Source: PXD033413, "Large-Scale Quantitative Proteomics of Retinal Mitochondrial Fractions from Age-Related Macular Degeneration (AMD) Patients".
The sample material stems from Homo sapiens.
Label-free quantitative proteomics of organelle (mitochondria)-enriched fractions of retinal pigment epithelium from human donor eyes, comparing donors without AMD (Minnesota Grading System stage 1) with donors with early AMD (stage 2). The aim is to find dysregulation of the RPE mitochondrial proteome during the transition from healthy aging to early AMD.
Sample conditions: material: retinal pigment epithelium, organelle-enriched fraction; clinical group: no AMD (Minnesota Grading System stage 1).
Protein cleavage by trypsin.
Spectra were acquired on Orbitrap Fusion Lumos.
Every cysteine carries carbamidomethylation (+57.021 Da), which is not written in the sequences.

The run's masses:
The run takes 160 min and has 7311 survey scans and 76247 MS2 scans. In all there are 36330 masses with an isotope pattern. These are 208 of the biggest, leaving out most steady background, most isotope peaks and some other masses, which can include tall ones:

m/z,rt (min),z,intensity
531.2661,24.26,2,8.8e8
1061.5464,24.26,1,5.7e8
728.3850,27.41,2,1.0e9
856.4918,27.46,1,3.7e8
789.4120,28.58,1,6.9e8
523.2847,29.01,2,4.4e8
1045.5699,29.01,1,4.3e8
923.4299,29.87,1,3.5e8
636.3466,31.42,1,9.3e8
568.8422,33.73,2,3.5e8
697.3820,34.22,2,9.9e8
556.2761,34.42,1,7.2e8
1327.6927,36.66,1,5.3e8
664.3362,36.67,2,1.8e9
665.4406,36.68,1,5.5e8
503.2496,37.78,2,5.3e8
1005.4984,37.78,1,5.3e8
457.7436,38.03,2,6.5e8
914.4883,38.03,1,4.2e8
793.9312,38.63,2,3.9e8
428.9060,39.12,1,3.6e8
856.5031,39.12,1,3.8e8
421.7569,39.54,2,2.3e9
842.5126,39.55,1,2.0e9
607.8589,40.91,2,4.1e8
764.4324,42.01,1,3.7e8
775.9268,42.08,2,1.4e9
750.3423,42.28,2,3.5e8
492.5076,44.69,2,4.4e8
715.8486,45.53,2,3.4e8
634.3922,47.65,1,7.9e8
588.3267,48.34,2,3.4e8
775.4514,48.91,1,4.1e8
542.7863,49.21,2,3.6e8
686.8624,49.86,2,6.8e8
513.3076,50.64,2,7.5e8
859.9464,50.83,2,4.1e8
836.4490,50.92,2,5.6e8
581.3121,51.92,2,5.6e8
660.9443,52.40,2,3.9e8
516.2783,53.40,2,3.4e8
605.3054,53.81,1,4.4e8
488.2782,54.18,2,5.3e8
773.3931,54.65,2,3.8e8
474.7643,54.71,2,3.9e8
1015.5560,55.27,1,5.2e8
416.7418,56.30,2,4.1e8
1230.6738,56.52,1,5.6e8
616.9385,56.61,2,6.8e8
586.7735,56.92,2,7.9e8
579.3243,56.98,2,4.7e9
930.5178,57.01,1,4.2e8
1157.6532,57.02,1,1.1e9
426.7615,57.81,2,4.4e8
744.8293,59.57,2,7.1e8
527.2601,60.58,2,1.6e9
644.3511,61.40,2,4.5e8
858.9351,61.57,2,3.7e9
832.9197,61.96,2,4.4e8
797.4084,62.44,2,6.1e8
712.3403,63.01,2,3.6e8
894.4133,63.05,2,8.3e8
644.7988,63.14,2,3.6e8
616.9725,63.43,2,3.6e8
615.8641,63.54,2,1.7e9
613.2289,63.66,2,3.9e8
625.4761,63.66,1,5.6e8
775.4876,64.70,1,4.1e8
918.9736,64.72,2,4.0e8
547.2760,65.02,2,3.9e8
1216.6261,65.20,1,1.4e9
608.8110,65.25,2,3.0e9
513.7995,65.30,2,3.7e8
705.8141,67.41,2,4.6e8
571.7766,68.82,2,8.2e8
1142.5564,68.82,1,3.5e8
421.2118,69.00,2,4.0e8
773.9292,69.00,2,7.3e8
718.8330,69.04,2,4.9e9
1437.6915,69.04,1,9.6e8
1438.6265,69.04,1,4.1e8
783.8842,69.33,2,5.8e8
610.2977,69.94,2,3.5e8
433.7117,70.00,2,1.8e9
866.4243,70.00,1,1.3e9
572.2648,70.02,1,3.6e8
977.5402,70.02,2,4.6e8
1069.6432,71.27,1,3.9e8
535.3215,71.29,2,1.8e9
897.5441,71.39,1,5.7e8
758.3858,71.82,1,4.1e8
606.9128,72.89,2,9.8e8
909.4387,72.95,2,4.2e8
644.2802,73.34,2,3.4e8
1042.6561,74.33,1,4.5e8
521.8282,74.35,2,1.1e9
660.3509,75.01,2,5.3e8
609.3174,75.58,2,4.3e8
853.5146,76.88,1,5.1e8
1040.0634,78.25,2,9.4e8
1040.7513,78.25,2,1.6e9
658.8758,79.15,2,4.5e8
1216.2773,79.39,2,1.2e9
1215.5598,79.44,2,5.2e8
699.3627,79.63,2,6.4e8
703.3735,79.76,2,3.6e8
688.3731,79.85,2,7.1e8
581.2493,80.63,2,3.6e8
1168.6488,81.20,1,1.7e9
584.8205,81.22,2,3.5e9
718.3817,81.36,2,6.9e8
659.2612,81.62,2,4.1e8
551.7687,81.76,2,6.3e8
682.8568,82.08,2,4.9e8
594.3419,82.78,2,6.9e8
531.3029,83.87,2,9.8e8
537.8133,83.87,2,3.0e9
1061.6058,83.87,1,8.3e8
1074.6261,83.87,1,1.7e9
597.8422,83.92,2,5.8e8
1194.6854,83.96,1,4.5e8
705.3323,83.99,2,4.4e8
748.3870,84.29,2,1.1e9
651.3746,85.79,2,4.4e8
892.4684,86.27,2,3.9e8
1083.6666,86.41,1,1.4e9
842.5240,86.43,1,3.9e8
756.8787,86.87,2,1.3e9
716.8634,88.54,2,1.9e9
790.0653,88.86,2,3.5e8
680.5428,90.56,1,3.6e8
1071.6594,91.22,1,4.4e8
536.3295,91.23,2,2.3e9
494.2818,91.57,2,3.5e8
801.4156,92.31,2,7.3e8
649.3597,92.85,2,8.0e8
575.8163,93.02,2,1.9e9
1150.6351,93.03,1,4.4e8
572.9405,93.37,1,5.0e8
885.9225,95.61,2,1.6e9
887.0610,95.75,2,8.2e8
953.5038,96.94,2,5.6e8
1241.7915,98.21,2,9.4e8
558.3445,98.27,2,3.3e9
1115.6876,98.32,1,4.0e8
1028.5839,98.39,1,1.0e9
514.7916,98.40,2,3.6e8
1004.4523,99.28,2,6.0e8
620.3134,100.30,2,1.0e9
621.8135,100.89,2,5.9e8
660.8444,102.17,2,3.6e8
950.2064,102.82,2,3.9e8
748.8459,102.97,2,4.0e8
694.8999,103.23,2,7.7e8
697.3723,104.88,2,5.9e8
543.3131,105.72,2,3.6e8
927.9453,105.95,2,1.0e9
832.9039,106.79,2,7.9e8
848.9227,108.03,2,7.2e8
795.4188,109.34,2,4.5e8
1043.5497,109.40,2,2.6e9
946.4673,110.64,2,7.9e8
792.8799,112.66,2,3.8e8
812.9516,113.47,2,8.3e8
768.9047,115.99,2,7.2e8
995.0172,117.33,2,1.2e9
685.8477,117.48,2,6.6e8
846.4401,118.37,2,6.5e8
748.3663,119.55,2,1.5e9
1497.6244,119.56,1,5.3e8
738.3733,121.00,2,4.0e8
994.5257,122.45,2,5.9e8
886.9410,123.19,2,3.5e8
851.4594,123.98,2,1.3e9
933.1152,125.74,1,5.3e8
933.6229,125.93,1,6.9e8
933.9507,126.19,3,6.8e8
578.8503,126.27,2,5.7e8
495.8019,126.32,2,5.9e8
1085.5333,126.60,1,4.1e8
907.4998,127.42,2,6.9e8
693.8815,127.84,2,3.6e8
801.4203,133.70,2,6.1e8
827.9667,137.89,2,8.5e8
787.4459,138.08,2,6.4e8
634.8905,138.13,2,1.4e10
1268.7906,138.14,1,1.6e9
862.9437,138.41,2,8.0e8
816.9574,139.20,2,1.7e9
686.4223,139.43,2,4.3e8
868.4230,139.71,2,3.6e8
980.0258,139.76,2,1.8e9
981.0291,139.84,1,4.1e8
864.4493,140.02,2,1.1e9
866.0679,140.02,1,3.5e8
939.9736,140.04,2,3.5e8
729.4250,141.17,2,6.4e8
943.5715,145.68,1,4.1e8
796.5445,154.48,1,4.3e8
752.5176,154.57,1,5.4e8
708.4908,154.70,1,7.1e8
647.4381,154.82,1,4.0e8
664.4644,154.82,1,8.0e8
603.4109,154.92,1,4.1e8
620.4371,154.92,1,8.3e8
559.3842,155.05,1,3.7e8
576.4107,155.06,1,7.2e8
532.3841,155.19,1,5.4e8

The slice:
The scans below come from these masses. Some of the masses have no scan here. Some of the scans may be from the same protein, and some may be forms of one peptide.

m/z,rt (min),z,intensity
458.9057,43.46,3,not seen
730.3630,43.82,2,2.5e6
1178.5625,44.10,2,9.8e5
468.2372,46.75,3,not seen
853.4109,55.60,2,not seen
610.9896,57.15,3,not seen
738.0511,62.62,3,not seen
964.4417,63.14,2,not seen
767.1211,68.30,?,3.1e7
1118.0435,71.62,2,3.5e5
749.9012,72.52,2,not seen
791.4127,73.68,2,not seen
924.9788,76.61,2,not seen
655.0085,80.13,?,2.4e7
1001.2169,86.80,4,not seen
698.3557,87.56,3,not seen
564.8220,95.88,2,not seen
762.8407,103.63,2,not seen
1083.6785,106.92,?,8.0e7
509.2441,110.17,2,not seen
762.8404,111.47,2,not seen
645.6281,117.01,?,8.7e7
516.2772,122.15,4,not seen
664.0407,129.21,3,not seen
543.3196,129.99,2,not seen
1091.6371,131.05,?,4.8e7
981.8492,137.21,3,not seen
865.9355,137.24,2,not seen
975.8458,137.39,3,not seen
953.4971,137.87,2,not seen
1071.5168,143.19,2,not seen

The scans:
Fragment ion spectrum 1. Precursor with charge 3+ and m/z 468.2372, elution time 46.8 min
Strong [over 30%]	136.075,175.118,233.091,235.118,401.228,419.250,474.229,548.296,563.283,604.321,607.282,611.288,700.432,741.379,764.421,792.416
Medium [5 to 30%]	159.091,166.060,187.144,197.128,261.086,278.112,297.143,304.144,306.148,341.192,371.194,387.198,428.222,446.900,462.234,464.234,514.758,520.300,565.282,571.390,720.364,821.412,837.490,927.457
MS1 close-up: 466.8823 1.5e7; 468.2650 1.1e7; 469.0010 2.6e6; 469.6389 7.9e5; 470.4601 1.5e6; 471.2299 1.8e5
Leading candidate: RPFFPFHSPS[+27.9949]R
Estimated confidence: favoured
Next best: RPFFPFHS[+27.9949]PSR [outside chance]
Too few site-determining ions to place the modification firmly.
Protein: Alpha-crystallin B chain (CRYAB, P02511)
Peak assignments (first sequence): 175.118 y1+, 297.143 y5-H2O++, 306.148 y5++, 387.198 y3+, 401.228 b3+, 462.234 prec-H2O+++, 474.229 y4+, 520.300 a4+, 548.296 b4+, 611.288 y5+, 764.421 a6+, 792.416 b6+

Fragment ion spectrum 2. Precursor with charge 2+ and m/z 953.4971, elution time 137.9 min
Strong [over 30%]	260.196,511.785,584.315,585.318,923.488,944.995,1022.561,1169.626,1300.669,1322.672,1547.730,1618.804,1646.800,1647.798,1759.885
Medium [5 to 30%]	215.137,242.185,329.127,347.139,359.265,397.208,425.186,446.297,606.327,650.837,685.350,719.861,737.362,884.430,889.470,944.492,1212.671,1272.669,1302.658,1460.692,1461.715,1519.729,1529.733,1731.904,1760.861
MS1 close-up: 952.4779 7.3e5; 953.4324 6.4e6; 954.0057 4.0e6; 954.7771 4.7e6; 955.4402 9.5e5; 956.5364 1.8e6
Leading candidate: ELNARPLEVFMCSVLK
Estimated confidence: secure
Protein: Small COPII coat GTPase SAR1B (SAR1B, Q9Y6B6)
Peak assignments: 215.137 a2+, 242.185 y2-H2O+, 260.196 y2+, 329.127 int CSV-H2O, 347.139 int CSV, 359.265 y3+, 446.297 y4+, 511.785 b9++, 584.315 b5+, 585.318 b10++, 606.327 y5+, 650.837 b11++, 737.362 y6+, 884.430 y7+, 923.488 b8+, 944.492 prec-H2O++, 944.995 prec-H2O++ isotope, 1022.561 b9+, 1169.626 b10+, 1272.669 a11+, 1300.669 b11+, 1322.672 y11+, 1460.692 b12+, 1519.729 a13+, 1529.733 b13-H2O+, 1547.730 b13+, 1618.804 a14+, 1646.800 b14+, 1647.798 b14+ isotope, 1759.885 b15+

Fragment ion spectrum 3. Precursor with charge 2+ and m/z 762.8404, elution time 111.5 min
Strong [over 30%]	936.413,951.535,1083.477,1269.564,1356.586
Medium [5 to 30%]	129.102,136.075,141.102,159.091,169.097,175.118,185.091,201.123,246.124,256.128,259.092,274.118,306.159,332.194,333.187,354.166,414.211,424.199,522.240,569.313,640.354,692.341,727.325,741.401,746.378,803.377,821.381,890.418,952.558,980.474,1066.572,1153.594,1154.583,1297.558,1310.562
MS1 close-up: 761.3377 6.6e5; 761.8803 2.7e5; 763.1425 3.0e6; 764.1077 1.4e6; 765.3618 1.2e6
Leading candidate: APSWFDT[+27.9949]GLSEMR
Estimated confidence: probable
Protein: Alpha-crystallin B chain (CRYAB, P02511)
Peak assignments: 141.102 a2+, 159.091 imm W, 169.097 b2+, 175.118 y1+, 185.091 int PS, 201.123 int LS, 246.124 int SW-CO, 256.128 b3+, 274.118 int SW, 306.159 y2+, 424.199 b4-H2O+, 522.240 y4+, 692.341 y6+, 727.325 y12++, 803.377 y7-H2O+, 821.381 y7+, 936.413 y8+, 1083.477 y9+, 1269.564 y10+, 1356.586 y11+

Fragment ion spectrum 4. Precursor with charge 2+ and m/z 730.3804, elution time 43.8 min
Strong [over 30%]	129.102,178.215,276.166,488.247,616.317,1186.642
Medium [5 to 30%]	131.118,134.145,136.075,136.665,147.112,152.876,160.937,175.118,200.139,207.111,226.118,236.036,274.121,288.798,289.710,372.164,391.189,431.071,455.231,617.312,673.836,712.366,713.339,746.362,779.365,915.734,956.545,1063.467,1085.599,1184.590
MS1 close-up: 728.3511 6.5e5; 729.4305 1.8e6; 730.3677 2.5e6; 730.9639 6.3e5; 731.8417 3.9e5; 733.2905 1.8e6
Leading candidate: LCTENLLKPDTR
Estimated confidence: secure
Protein: Integrin beta-4 (ITGB4, P16144)
Peak assignments: 175.118 y1+, 274.121 b2+, 276.166 y2+, 391.189 y3+, 488.247 y4+, 673.836 y11++, 713.339 b6-H2O+, 956.545 y8+, 1085.599 y9+, 1184.590 b10+, 1186.642 y10+

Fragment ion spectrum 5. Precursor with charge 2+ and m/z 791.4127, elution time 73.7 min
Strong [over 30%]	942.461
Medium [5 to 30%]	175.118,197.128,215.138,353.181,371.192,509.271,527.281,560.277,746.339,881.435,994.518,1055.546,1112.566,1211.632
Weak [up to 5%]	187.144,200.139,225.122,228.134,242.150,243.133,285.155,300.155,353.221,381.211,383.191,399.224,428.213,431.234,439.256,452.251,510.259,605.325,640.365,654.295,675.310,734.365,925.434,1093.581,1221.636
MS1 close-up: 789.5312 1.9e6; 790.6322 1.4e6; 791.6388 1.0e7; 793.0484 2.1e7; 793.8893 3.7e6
Leading candidate: ELQVGIPVADEAGQR
Estimated confidence: secure
Protein: Sideroflexin-3 (SFXN3, Q9BWM7)
Peak assignments: 175.118 y1+, 197.128 int PV, 200.139 int QV-CO, 215.138 a2+, 225.122 b2-H2O+, 228.134 int QV, 242.150 int LQ, 243.133 b2+, 285.155 int QVG, 353.181 b3-H2O+, 371.192 b3+, 383.191 int PVAD, 431.234 y4+, 452.251 b4-H2O+, 509.271 b5-H2O+, 510.259 b5-NH3+, 527.281 b5+, 560.277 y5+, 640.365 b6+, 675.310 y6+, 746.339 y7+, 925.434 y9-NH3+, 942.461 y9+, 1055.546 y10+, 1112.566 y11+, 1211.632 y12+

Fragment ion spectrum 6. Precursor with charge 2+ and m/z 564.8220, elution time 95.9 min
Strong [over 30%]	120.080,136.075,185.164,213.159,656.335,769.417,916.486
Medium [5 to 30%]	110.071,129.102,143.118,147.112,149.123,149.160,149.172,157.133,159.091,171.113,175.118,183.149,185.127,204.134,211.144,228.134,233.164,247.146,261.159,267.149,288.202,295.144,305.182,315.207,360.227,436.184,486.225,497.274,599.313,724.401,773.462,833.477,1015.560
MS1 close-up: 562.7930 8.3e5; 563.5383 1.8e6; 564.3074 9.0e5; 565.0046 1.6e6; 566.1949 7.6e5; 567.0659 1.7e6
Leading candidate: LVFLGLD[-18.0106]NAGK
Estimated confidence: probable
Protein: Small COPII coat GTPase SAR1A (SAR1A, Q9NR31) (or a close relative)
Peak assignments: 120.080 imm F, 129.102 y1-H2O+, 143.118 int LG-CO, 147.112 y1+, 171.113 int LG, 185.164 a2+, 204.134 y2+, 213.159 b2+, 233.164 int FL-CO, 261.159 int FL, 360.227 b3+, 486.225 y5+, 599.313 y6+, 656.335 y7+, 769.417 y8+, 916.486 y9+, 1015.560 y10+

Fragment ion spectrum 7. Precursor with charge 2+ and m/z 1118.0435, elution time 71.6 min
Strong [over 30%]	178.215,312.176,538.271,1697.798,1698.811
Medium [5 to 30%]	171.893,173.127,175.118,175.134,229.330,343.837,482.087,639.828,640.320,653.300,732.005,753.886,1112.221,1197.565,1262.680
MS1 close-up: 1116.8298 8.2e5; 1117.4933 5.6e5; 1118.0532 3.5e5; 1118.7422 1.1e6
Leading candidate: LLEEEDLDELNIRDPEHR
Estimated confidence: probable
Protein: SAM and SH3 domain-containing protein 1 (SASH1, O94885)
Peak assignments: 175.118 y1+, 312.176 y2+, 538.271 y4+, 639.828 y10++, 653.300 y5+, 753.886 y12++, 1697.798 b14+, 1698.811 b14+ isotope

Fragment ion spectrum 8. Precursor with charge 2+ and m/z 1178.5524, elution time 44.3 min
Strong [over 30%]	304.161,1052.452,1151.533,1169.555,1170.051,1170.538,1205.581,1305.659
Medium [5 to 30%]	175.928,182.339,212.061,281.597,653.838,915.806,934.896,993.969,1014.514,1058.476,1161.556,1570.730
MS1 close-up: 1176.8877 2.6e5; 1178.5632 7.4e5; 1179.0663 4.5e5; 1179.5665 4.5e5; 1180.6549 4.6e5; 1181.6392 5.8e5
Leading candidate: KPSTEGGEEHVFENSPVLDER
Estimated confidence: uncertain
Protein: SAM and SH3 domain-containing protein 1 (SASH1, O94885), if the peptide is right
Peak assignments: 304.161 y2+, 1052.452 b10+, 1151.533 b11+, 1169.555 prec-H2O++, 1170.051 prec-NH3++, 1205.581 y10+, 1570.730 y13+

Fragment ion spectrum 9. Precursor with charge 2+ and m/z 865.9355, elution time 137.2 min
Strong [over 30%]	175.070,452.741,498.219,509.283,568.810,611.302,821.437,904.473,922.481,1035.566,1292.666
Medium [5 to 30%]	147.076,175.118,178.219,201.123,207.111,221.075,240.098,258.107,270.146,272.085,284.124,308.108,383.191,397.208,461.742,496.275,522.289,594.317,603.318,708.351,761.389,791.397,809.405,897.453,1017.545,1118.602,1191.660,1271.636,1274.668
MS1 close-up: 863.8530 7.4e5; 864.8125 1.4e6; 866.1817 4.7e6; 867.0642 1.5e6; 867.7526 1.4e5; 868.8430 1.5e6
Leading candidate: IPADVDPLTITSSLSSD
Estimated confidence: secure
Protein: Alpha-crystallin B chain (CRYAB, P02511)
Peak assignments: 147.076 int SS-CO, 175.070 int SS, 201.123 int SL, 221.075 y2+, 284.124 int PAD, 308.108 y3+, 383.191 int PADV, 397.208 b4+, 496.275 b5+, 498.219 int PADVD, 611.302 b6+, 708.351 b7+, 821.437 b8+, 904.473 b9-H2O+, 922.481 b9+, 1017.545 b10-H2O+, 1035.566 b10+, 1118.602 b11-H2O+, 1292.666 b13-H2O+

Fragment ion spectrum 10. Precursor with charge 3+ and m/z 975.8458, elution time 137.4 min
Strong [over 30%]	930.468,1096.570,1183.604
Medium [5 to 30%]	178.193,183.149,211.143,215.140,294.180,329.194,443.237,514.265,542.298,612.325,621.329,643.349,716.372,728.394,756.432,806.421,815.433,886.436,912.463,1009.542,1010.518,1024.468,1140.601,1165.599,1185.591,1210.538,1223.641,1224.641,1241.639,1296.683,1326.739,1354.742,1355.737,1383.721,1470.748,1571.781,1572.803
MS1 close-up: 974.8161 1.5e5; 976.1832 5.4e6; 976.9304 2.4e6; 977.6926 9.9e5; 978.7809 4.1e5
Leading candidate: YRIPADVDPLTITSSLSSD[-18.0106]GVLTVNGPR
Estimated confidence: probable
Protein: Alpha-crystallin B chain (CRYAB, P02511)
Peak assignments: 183.149 int IP-CO, 211.143 int IP, 215.140 int LT, 329.194 y3+, 443.237 y4+, 514.265 b9++, 542.298 y5+, 612.325 b11-H2O++, 621.329 b11++, 643.349 y6+, 716.372 b6+, 728.394 b13++, 756.432 y7+, 806.421 b15-H2O++, 815.433 b7+, 912.463 b8-H2O+, 930.468 b8+, 1009.542 y10+, 1096.570 y11+, 1140.601 b10+, 1165.599 y12-H2O+, 1183.604 y12+, 1223.641 b11-H2O+, 1224.641 b11-NH3+, 1241.639 b11+, 1296.683 y13+, 1326.739 a12+, 1354.742 b12+, 1355.737 b12+ isotope, 1383.721 y14+, 1470.748 y15+, 1571.781 y16+

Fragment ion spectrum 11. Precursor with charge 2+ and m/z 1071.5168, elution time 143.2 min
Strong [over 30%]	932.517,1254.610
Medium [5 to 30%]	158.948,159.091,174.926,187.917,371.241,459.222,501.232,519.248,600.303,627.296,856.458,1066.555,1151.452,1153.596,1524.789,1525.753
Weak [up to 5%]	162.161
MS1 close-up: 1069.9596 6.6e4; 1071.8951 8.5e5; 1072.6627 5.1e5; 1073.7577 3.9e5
Leading candidate: [-17.0265]-QVFTWSGVPEGDGLEWPVR
Estimated confidence: uncertain
Protein: Palmitoyltransferase ZDHHC6 (ZDHHC6, Q9H6R6), if the peptide is right
Peak assignments: 159.091 imm W, 371.241 y3+, 459.222 b4+, 627.296 b5-H2O+, 856.458 y7+, 1254.610 y11+

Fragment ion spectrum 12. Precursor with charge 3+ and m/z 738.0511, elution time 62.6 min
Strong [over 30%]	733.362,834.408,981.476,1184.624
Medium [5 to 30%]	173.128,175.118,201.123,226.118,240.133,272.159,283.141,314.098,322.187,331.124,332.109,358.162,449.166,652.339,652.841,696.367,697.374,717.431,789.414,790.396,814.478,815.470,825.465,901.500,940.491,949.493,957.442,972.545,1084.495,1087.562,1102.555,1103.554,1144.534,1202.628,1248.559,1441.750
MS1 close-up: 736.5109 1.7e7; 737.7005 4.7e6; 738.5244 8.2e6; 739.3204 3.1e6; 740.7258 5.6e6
Leading candidate: VSQDLEVEKPDASPTSLQLR
Estimated confidence: probable
Protein: SAM and SH3 domain-containing protein 1 (SASH1, O94885)
Peak assignments: 175.118 y1+, 331.124 int SQD, 358.162 int DLE, 717.431 y6+, 814.478 y7+, 901.500 y8+, 940.491 y17-H2O++, 949.493 y17++, 972.545 y9+, 1087.562 y10+, 1184.624 y11+, 1441.750 y13+
Looks chimeric with: ESDYFTPQGEFR, charge 2, m/z 738.32; its peaks: 322.187 y2+, 332.109 b3+, 733.362 y6+, 834.408 y7+, 981.476 y8+, 1144.534 y9+

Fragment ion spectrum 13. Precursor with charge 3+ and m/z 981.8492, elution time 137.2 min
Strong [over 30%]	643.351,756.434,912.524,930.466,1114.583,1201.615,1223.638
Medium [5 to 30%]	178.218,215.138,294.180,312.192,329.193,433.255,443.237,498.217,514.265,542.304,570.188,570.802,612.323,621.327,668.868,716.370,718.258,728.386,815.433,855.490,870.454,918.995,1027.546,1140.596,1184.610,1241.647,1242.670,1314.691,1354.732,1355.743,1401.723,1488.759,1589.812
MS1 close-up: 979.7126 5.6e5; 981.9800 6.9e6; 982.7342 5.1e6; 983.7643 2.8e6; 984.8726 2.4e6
Compared with scan 10, the neutral mass is about 18.01 Da heavier. Shared peaks include that scan's b11++, b12+, b13++, y3+, y4+, y5+, y6+ and y7+. Shifted by that mass: that scan's y10+ to 1027.546, y11+ to 1114.583, y12+ to 1201.615, y13+ to 1314.691, y14+ to 1401.723.
Leading candidate: YRIPADVDPLTITSSLSSDGVLTVNGPR
Estimated confidence: secure
Protein: Alpha-crystallin B chain (CRYAB, P02511)
Peak assignments: 215.138 int LT, 294.180 int PLT-H2O, 312.192 int PLT, 329.193 y3+, 433.255 b3+, 443.237 y4+, 498.217 int PADVD, 514.265 b9++, 542.304 y5+, 570.802 b10++, 612.323 b11-H2O++, 621.327 b11++, 643.351 y6+, 668.868 b12-H2O++, 716.370 b6+, 728.386 b13++, 756.434 y7+, 815.433 b7+, 912.524 y9+, 930.466 b8+, 1027.546 y10+, 1114.583 y11+, 1140.596 b10+, 1201.615 y12+, 1223.638 b11-H2O+, 1241.647 b11+, 1314.691 y13+, 1354.732 b12+, 1355.743 b12+ isotope, 1401.723 y14+, 1488.759 y15+, 1589.812 y16+

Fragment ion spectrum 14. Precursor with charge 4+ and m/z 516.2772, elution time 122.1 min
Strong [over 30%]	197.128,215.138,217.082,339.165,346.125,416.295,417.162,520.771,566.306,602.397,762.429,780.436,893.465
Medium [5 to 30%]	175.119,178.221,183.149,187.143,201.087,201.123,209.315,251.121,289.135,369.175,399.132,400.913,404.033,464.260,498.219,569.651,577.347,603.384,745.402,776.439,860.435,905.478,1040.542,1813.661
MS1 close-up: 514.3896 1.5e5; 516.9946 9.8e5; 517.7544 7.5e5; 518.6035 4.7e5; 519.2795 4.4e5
Compared with scan 2, this peptide measures about 156.10 Da heavier. Moved by the same mass: that scan's y2+ to 416.295 (y3+ here), y4+ to 602.397 (y5+ here), y5+ to 762.429 (y6+ here), y6+ to 893.465 (y7+ here), y7+ to 1040.542 (y8+ here).
Leading candidate: ELNARPLEVFMCSVLKR
Estimated confidence: probable
Protein: Small COPII coat GTPase SAR1B (SAR1B, Q9Y6B6)
Peak assignments: 175.119 y1+, 215.138 a2+, 339.165 b3-H2O+, 416.295 y3+, 520.771 y8++, 566.306 b5-H2O+, 602.397 y5+, 745.402 y6-NH3+, 762.429 y6+, 776.439 b7-H2O+, 893.465 y7+, 905.478 b8-H2O+, 1040.542 y8+

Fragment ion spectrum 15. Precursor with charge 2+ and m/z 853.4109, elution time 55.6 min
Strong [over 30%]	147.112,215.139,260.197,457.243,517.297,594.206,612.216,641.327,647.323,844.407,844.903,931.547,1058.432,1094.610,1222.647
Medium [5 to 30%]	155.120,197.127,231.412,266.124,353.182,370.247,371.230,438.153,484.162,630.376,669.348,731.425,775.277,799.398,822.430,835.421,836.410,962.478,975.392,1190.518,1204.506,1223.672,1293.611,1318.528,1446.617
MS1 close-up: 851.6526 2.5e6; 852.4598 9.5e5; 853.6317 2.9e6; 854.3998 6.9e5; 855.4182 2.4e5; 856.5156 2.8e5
Leading candidate: EGCHQYSLTIEQLK
Estimated confidence: secure
Protein: Palmitoyltransferase ZDHHC6 (ZDHHC6, Q9H6R6)
Peak assignments: 147.112 y1+, 197.127 int LT-H2O, 215.139 int LT, 260.197 y2+, 266.124 int HQ, 371.230 y3-NH3+, 484.162 b4+, 517.297 y4+, 594.206 b5-H2O+, 612.216 b5+, 630.376 y5+, 731.425 y6+, 775.277 b6+, 844.407 prec-H2O++, 844.903 prec-NH3++, 931.547 y8+, 975.392 b8+, 1058.432 b9-H2O+, 1094.610 y9+, 1222.647 y10+, 1446.617 b12+

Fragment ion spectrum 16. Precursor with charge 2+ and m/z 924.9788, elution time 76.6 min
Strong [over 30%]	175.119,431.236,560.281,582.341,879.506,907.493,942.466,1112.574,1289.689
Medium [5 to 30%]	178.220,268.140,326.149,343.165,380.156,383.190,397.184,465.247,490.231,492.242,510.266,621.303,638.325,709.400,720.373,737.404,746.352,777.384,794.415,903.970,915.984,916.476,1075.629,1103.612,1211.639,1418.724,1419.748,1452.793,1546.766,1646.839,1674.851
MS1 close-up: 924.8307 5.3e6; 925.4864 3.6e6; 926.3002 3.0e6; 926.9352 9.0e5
Against scan 5, the neutral mass is about 267.13 Da heavier. Shared peaks include that scan's y1+, y4+, y5+, y7+, y9+, y11+ and y12+. Moved by the same mass: scan 5's b2+ to 510.266 (b4+ here), b3+ to 638.325 (b5+ here), b5+ to 794.415 (b7+ here), b6+ to 907.493 (b8+ here).
Leading candidate: [-17.0265]-QRELQVGIPVADEAGQR
Estimated confidence: secure
Protein: Sideroflexin-3 (SFXN3, Q9BWM7)
Peak assignments: 175.119 y1+, 268.140 b2+, 380.156 b3-NH3+, 383.190 int PVAD, 397.184 b3+, 431.236 y4+, 510.266 b4+, 560.281 y5+, 621.303 b5-NH3+, 638.325 b5+, 709.400 a6+, 720.373 b6-NH3+, 737.404 b6+, 746.352 y7+, 777.384 b7-NH3+, 794.415 b7+, 879.506 a8+, 907.493 b8+, 915.984 prec-H2O++, 916.476 prec-NH3++, 942.466 y9+, 1075.629 a10+, 1103.612 b10+, 1112.574 y11+, 1211.639 y12+, 1289.689 b12+, 1418.724 b13+, 1452.793 y14+, 1546.766 b15+, 1674.851 b16+

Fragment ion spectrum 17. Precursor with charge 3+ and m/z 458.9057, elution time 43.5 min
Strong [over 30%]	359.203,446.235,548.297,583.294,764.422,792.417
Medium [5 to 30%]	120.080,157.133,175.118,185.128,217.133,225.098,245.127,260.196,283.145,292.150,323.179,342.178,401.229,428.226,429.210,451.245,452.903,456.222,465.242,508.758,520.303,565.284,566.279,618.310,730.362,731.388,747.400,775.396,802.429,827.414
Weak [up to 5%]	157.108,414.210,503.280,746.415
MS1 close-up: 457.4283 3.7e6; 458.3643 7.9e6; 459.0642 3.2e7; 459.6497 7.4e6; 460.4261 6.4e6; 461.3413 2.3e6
Leading candidate: RPFFPFHSPSR
Estimated confidence: secure
Protein: Alpha-crystallin B chain (CRYAB, P02511)
Peak assignments: 120.080 imm F, 157.108 y1-H2O+, 175.118 y1+, 225.098 int HS, 245.127 y2-NH3+, 283.145 y5-H2O++, 292.150 y5++, 323.179 b5++, 342.178 y3-NH3+, 359.203 y3+, 401.229 b3+, 414.210 y7++, 428.226 y4-H2O+, 429.210 y4-NH3+, 446.235 y4+, 452.903 prec-H2O+++, 465.242 b7++, 508.758 b8++, 520.303 a4+, 548.297 b4+, 565.284 y5-H2O+, 583.294 y5+, 730.362 y6+, 764.422 a6+, 775.396 b6-NH3+, 792.417 b6+, 827.414 y7+

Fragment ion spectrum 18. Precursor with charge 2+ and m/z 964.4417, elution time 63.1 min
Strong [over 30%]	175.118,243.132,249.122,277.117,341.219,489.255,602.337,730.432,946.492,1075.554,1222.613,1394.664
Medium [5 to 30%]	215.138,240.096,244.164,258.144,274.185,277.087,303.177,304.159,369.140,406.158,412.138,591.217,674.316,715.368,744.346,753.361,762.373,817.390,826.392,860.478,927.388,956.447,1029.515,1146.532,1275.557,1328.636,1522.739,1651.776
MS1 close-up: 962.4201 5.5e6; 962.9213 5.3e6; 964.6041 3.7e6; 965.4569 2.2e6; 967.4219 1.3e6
Leading candidate: FEEQGDFESEKLWQR
Estimated confidence: secure
Protein: Oxysterol-binding protein-related protein 8 (OSBPL8, Q9BZF1)
Peak assignments: 175.118 y1+, 249.122 a2+, 258.144 int EK, 277.117 b2+, 303.177 y2+, 406.158 b3+, 489.255 y3+, 602.337 y4+, 730.432 y5+, 826.392 y13++, 1075.554 y8+, 1222.613 y9+, 1394.664 y11+, 1651.776 y13+

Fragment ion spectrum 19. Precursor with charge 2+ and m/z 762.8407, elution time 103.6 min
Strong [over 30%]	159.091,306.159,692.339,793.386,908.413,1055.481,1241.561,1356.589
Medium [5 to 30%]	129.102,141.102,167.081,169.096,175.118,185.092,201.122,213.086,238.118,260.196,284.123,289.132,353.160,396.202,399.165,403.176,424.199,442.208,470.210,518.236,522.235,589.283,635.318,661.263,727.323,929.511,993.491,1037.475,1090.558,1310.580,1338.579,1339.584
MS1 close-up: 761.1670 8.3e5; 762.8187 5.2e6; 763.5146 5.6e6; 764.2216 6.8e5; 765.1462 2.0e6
The same precursor as scan 3, but 8 min earlier. A modification may sit on another residue here, which would move the fragments between the two sites. Shared peaks include that scan's b2+, y1+, y2+, y4+, y6+, y11+ and y12++.
Leading candidate: APS[+27.9949]WFDTGLSEMR
Estimated confidence: probable
Protein: Alpha-crystallin B chain (CRYAB, P02511)
Peak assignments: 141.102 a2+, 159.091 imm W, 169.096 b2+, 175.118 y1+, 185.092 int PS[+27.9949]-CO, 201.122 int LS, 213.086 int PS[+27.9949], 284.123 b3+, 289.132 y2-NH3+, 306.159 y2+, 399.165 int PS[+27.9949]W, 522.235 y4+, 635.318 y5+, 661.263 int PS[+27.9949]WFD, 692.339 y6+, 727.323 y12++, 793.386 y7+, 908.413 y8+, 1037.475 y9-H2O+, 1055.481 y9+, 1241.561 y10+, 1338.579 y11-H2O+, 1339.584 y11-H2O+ isotope, 1356.589 y11+

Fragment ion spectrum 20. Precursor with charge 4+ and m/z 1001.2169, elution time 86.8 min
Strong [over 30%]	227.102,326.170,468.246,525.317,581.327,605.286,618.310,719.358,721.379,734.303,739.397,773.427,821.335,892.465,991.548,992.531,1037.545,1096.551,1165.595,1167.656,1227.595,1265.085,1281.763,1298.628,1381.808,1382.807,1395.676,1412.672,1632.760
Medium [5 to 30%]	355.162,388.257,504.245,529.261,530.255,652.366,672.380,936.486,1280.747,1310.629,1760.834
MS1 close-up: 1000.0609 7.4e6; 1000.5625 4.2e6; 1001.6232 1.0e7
Leading candidate: AAPEVLASPEQYTDPSSSAVSTTGSGDTEQTYTFHGALK via the M+1 peak
Estimated confidence: probable
Protein: Transmembrane protein 72 (TMEM72, A0PK05)
Peak assignments: 326.170 int PEV, 355.162 int PEQ, 388.257 y4+, 468.246 b5+, 504.245 y13+++, 525.317 y5+, 529.261 int PSSSAV, 581.327 b6+, 652.366 b7+, 672.380 y6+, 721.379 b8-H2O+, 734.303 int PEQYTD, 739.397 b8+, 773.427 y7+, 936.486 y8+, 1037.545 y9+, 1165.595 y10+, 1265.085 y25++, 1310.629 y38+++, 1395.676 y12+

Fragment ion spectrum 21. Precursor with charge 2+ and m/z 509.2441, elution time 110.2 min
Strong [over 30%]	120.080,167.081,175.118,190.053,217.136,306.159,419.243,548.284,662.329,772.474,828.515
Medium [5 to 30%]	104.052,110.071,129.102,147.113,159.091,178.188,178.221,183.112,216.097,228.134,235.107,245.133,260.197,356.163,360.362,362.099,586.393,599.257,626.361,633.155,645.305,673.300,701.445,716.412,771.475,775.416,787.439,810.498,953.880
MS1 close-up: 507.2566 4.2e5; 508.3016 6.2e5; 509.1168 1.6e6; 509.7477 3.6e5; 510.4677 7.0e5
Leading candidate: [-17.0265]-QMLNELMR
Estimated confidence: secure
Protein: Pericentriolar material 1 protein (PCM1, Q15154)
Peak assignments: 104.052 imm M, 175.118 y1+, 306.159 y2+, 356.163 b3+, 419.243 y3+, 548.284 y4+, 599.257 b5+, 645.305 y5-NH3+, 662.329 y5+, 775.416 y6+

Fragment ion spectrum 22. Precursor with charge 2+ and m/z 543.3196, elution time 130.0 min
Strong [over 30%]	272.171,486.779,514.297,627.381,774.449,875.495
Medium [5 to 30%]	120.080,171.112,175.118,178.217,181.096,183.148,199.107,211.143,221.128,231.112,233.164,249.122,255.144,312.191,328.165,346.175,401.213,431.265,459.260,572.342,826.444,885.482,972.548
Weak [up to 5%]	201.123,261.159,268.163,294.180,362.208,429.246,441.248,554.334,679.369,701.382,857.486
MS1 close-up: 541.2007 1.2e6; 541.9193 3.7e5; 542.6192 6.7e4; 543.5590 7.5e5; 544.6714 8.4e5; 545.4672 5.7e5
Leading candidate: LPTFILEPR
Estimated confidence: secure
Protein: Oxysterol-binding protein-related protein 8 (OSBPL8, Q9BZF1)
Peak assignments: 120.080 imm F, 171.112 int PT-CO, 175.118 y1+, 181.096 int PT-H2O, 183.148 a2+, 199.107 int PT, 211.143 b2+, 221.128 int TF-CO, 231.112 int TF-H2O, 233.164 int FI-CO, 249.122 int TF, 255.144 y2-NH3+, 261.159 int FI, 272.171 y2+, 294.180 b3-H2O+, 312.191 b3+, 328.165 int PTF-H2O, 346.175 int PTF, 362.208 int TFI, 401.213 y3+, 429.246 y7-H2O++, 431.265 a4+, 441.248 b4-H2O+, 459.260 b4+, 486.779 y8++, 514.297 y4+, 554.334 b5-H2O+, 572.342 b5+, 627.381 y5+, 701.382 int PTFILE, 774.449 y6+, 857.486 y7-H2O+, 875.495 y7+, 972.548 y8+

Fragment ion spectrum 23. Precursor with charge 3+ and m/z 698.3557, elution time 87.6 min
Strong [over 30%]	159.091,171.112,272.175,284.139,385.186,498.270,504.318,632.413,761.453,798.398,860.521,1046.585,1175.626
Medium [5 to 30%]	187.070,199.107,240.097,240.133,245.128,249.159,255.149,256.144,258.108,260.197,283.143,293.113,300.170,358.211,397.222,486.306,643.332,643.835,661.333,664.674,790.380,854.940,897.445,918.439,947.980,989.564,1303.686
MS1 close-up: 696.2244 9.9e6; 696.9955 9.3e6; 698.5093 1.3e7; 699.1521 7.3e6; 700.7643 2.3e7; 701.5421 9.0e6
Leading candidate: TPWLYEQEGEVEKPFIK
Estimated confidence: secure
Protein: Pericentriolar material 1 protein (PCM1, Q15154)
Peak assignments: 159.091 imm W, 171.112 a2+, 187.070 int EG, 199.107 b2+, 240.097 int EQ-H2O, 245.128 int PF, 256.144 int PW-CO, 258.108 int EQ, 260.197 y2+, 272.175 int WL-CO, 284.139 int PW, 293.113 int YE, 300.170 int WL, 358.211 int PFI, 385.186 b3+, 397.222 int PWL, 486.306 y4-H2O+, 498.270 b4+, 504.318 y4+, 632.413 y5+, 643.835 y11-NH3++, 661.333 b5+, 664.674 y16+++, 761.453 y6+, 790.380 b6+, 798.398 y13++, 854.940 y14++, 860.521 y7+, 918.439 b7+, 947.980 y15++, 989.564 y8+, 1046.585 y9+, 1175.626 y10+, 1303.686 y11+

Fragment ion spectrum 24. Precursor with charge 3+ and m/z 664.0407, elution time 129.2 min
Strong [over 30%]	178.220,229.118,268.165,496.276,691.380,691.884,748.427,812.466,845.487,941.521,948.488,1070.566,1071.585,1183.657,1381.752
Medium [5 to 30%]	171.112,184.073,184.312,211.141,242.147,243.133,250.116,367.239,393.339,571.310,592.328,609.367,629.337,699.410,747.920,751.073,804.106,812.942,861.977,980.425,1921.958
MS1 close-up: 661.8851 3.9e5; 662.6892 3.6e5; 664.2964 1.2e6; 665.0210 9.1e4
Leading candidate: PGIVELPTLEELKVD[-18.0106]EVK
Estimated confidence: favoured
Next best: PGIVELPTLEELKVDE[-18.0106]VK [outside chance]
Too few site-determining ions to place the modification firmly.
Protein: NADH dehydrogenase [ubiquinone] 1 alpha subcomplex subunit 8 (NDUFA8, P51970)
Peak assignments (first sequence): 171.112 int GI, 229.118 int VE, 243.133 int EL, 268.165 b3+, 367.239 b4+, 496.276 b5+, 571.310 y5+, 592.328 y10++, 609.367 b6+, 691.380 y12++, 691.884 y12++ isotope, 699.410 y6+, 747.920 y13++, 748.427 y13++ isotope, 861.977 y15++, 941.521 y8+, 1070.566 y9+, 1183.657 y10+, 1381.752 y12+

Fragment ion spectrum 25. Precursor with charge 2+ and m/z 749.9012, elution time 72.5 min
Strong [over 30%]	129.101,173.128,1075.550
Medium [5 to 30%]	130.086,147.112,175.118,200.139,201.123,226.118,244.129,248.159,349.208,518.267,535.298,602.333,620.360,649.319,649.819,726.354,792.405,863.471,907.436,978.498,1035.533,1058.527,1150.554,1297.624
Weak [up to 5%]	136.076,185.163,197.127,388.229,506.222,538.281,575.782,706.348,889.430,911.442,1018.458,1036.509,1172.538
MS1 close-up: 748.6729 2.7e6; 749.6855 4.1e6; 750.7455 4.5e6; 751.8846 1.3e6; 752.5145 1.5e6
Leading candidate: [-17.0265]-QLAKPDNTLFVNR
Estimated confidence: secure
Protein: Vacuolar protein sorting-associated protein 8 homolog (VPS8, Q8N3P4)
Peak assignments: 175.118 y1+, 197.127 a2+, 388.229 y3+, 518.267 y4-NH3+, 535.298 y4+, 538.281 y9++, 602.333 y10++, 863.471 y7+, 978.498 y8+, 1058.527 y9-NH3+, 1075.550 y9+

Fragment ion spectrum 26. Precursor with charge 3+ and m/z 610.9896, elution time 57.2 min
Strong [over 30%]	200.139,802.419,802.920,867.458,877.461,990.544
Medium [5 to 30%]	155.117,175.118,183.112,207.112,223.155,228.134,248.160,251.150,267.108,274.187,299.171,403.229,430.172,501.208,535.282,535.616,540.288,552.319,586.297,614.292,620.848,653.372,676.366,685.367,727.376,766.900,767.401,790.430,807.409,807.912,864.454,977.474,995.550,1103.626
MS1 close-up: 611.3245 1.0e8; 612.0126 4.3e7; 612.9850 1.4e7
Leading candidate: NIAYEHILSHLHEVR
Estimated confidence: secure
Protein: Carbonic anhydrase 14 (CA14, Q9ULX7)
Peak assignments: 175.118 y1+, 200.139 a2+, 223.155 int HI-CO, 228.134 b2+, 251.150 int HI, 267.108 int EH, 274.187 y2+, 299.171 b3+, 403.229 y3+, 430.172 int YEH, 501.208 int AYEH, 535.282 y13+++, 535.616 y13+++ isotope, 540.288 y4+, 552.319 y9++, 620.848 y10++, 653.372 y5+, 676.366 y11-H2O++, 685.367 y11++, 766.900 y12++, 767.401 y12++ isotope, 790.430 y6+, 802.419 y13++, 802.920 y13++ isotope, 877.461 y7+, 990.544 y8+, 1103.626 y9+

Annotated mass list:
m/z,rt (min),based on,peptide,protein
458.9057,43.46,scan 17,RPFFPFHSPSR,CRYAB
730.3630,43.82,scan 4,LCTENLLKPDTR,ITGB4
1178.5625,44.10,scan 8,KPSTEGGEEHVFENSPVLDER (uncertain),"SASH1, if the peptide is right"
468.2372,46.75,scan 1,RPFFPFHSPS[+27.9949]R (site uncertain),CRYAB
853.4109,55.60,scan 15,EGCHQYSLTIEQLK,ZDHHC6
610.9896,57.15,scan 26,NIAYEHILSHLHEVR,CA14
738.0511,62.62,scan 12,VSQDLEVEKPDASPTSLQLR,SASH1
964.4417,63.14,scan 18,FEEQGDFESEKLWQR,OSBPL8
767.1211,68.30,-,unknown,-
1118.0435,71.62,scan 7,LLEEEDLDELNIRDPEHR,SASH1
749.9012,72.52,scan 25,[-17.0265]-QLAKPDNTLFVNR,VPS8
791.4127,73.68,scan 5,ELQVGIPVADEAGQR,SFXN3
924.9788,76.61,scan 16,[-17.0265]-QRELQVGIPVADEAGQR,SFXN3
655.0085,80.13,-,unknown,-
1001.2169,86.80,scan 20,AAPEVLASPEQYTDPSSSAVSTTGSGDTEQTYTFHGALK via the M+1 peak,TMEM72
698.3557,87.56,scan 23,TPWLYEQEGEVEKPFIK,PCM1
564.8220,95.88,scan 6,LVFLGLD[-18.0106]NAGK,SAR1A (or a close relative)
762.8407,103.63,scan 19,APS[+27.9949]WFDTGLSEMR,CRYAB
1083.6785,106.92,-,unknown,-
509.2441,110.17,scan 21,[-17.0265]-QMLNELMR,PCM1
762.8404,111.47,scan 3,APSWFDT[+27.9949]GLSEMR,CRYAB
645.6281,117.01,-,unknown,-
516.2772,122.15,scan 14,ELNARPLEVFMCSVLKR,SAR1B
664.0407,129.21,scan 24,PGIVELPTLEELKVD[-18.0106]EVK (site uncertain),NDUFA8
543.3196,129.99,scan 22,LPTFILEPR,OSBPL8
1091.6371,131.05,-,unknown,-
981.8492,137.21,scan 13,YRIPADVDPLTITSSLSSDGVLTVNGPR,CRYAB
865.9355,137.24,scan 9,IPADVDPLTITSSLSSD,CRYAB
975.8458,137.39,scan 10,YRIPADVDPLTITSSLSSD[-18.0106]GVLTVNGPR,CRYAB
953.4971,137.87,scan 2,ELNARPLEVFMCSVLK,SAR1B
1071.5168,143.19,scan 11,[-17.0265]-QVFTWSGVPEGDGLEWPVR (uncertain),"ZDHHC6, if the peptide is right"

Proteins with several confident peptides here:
- Scans 1, 3, 9, 10, 13, 17 and 19: 4 peptides of Alpha-crystallin B chain (CRYAB, P02511). These scans cover residues 12-22, 57-69 and 122-149 of its 175 residues.
- Scans 2 and 14: 2 peptides of Small COPII coat GTPase SAR1B (SAR1B, Q9Y6B6). These scans cover residues 167-183 of its 198 residues.
- Scans 5 and 16: 2 peptides of Sideroflexin-3 (SFXN3, Q9BWM7). These scans cover residues 197-213 of its 321 residues.
- Scans 7 and 12: 2 peptides of SAM and SH3 domain-containing protein 1 (SASH1, O94885). These scans cover residues 89-108 and 667-684 of its 1247 residues. Scan 8 may belong here too.
- Scans 18 and 22: 2 peptides of Oxysterol-binding protein-related protein 8 (OSBPL8, Q9BZF1). These scans cover residues 425-433 and 675-689 of its 889 residues.
- Scans 21 and 23: 2 peptides of Pericentriolar material 1 protein (PCM1, Q15154). These scans cover residues 1077-1084 and 1209-1225 of its 2024 residues.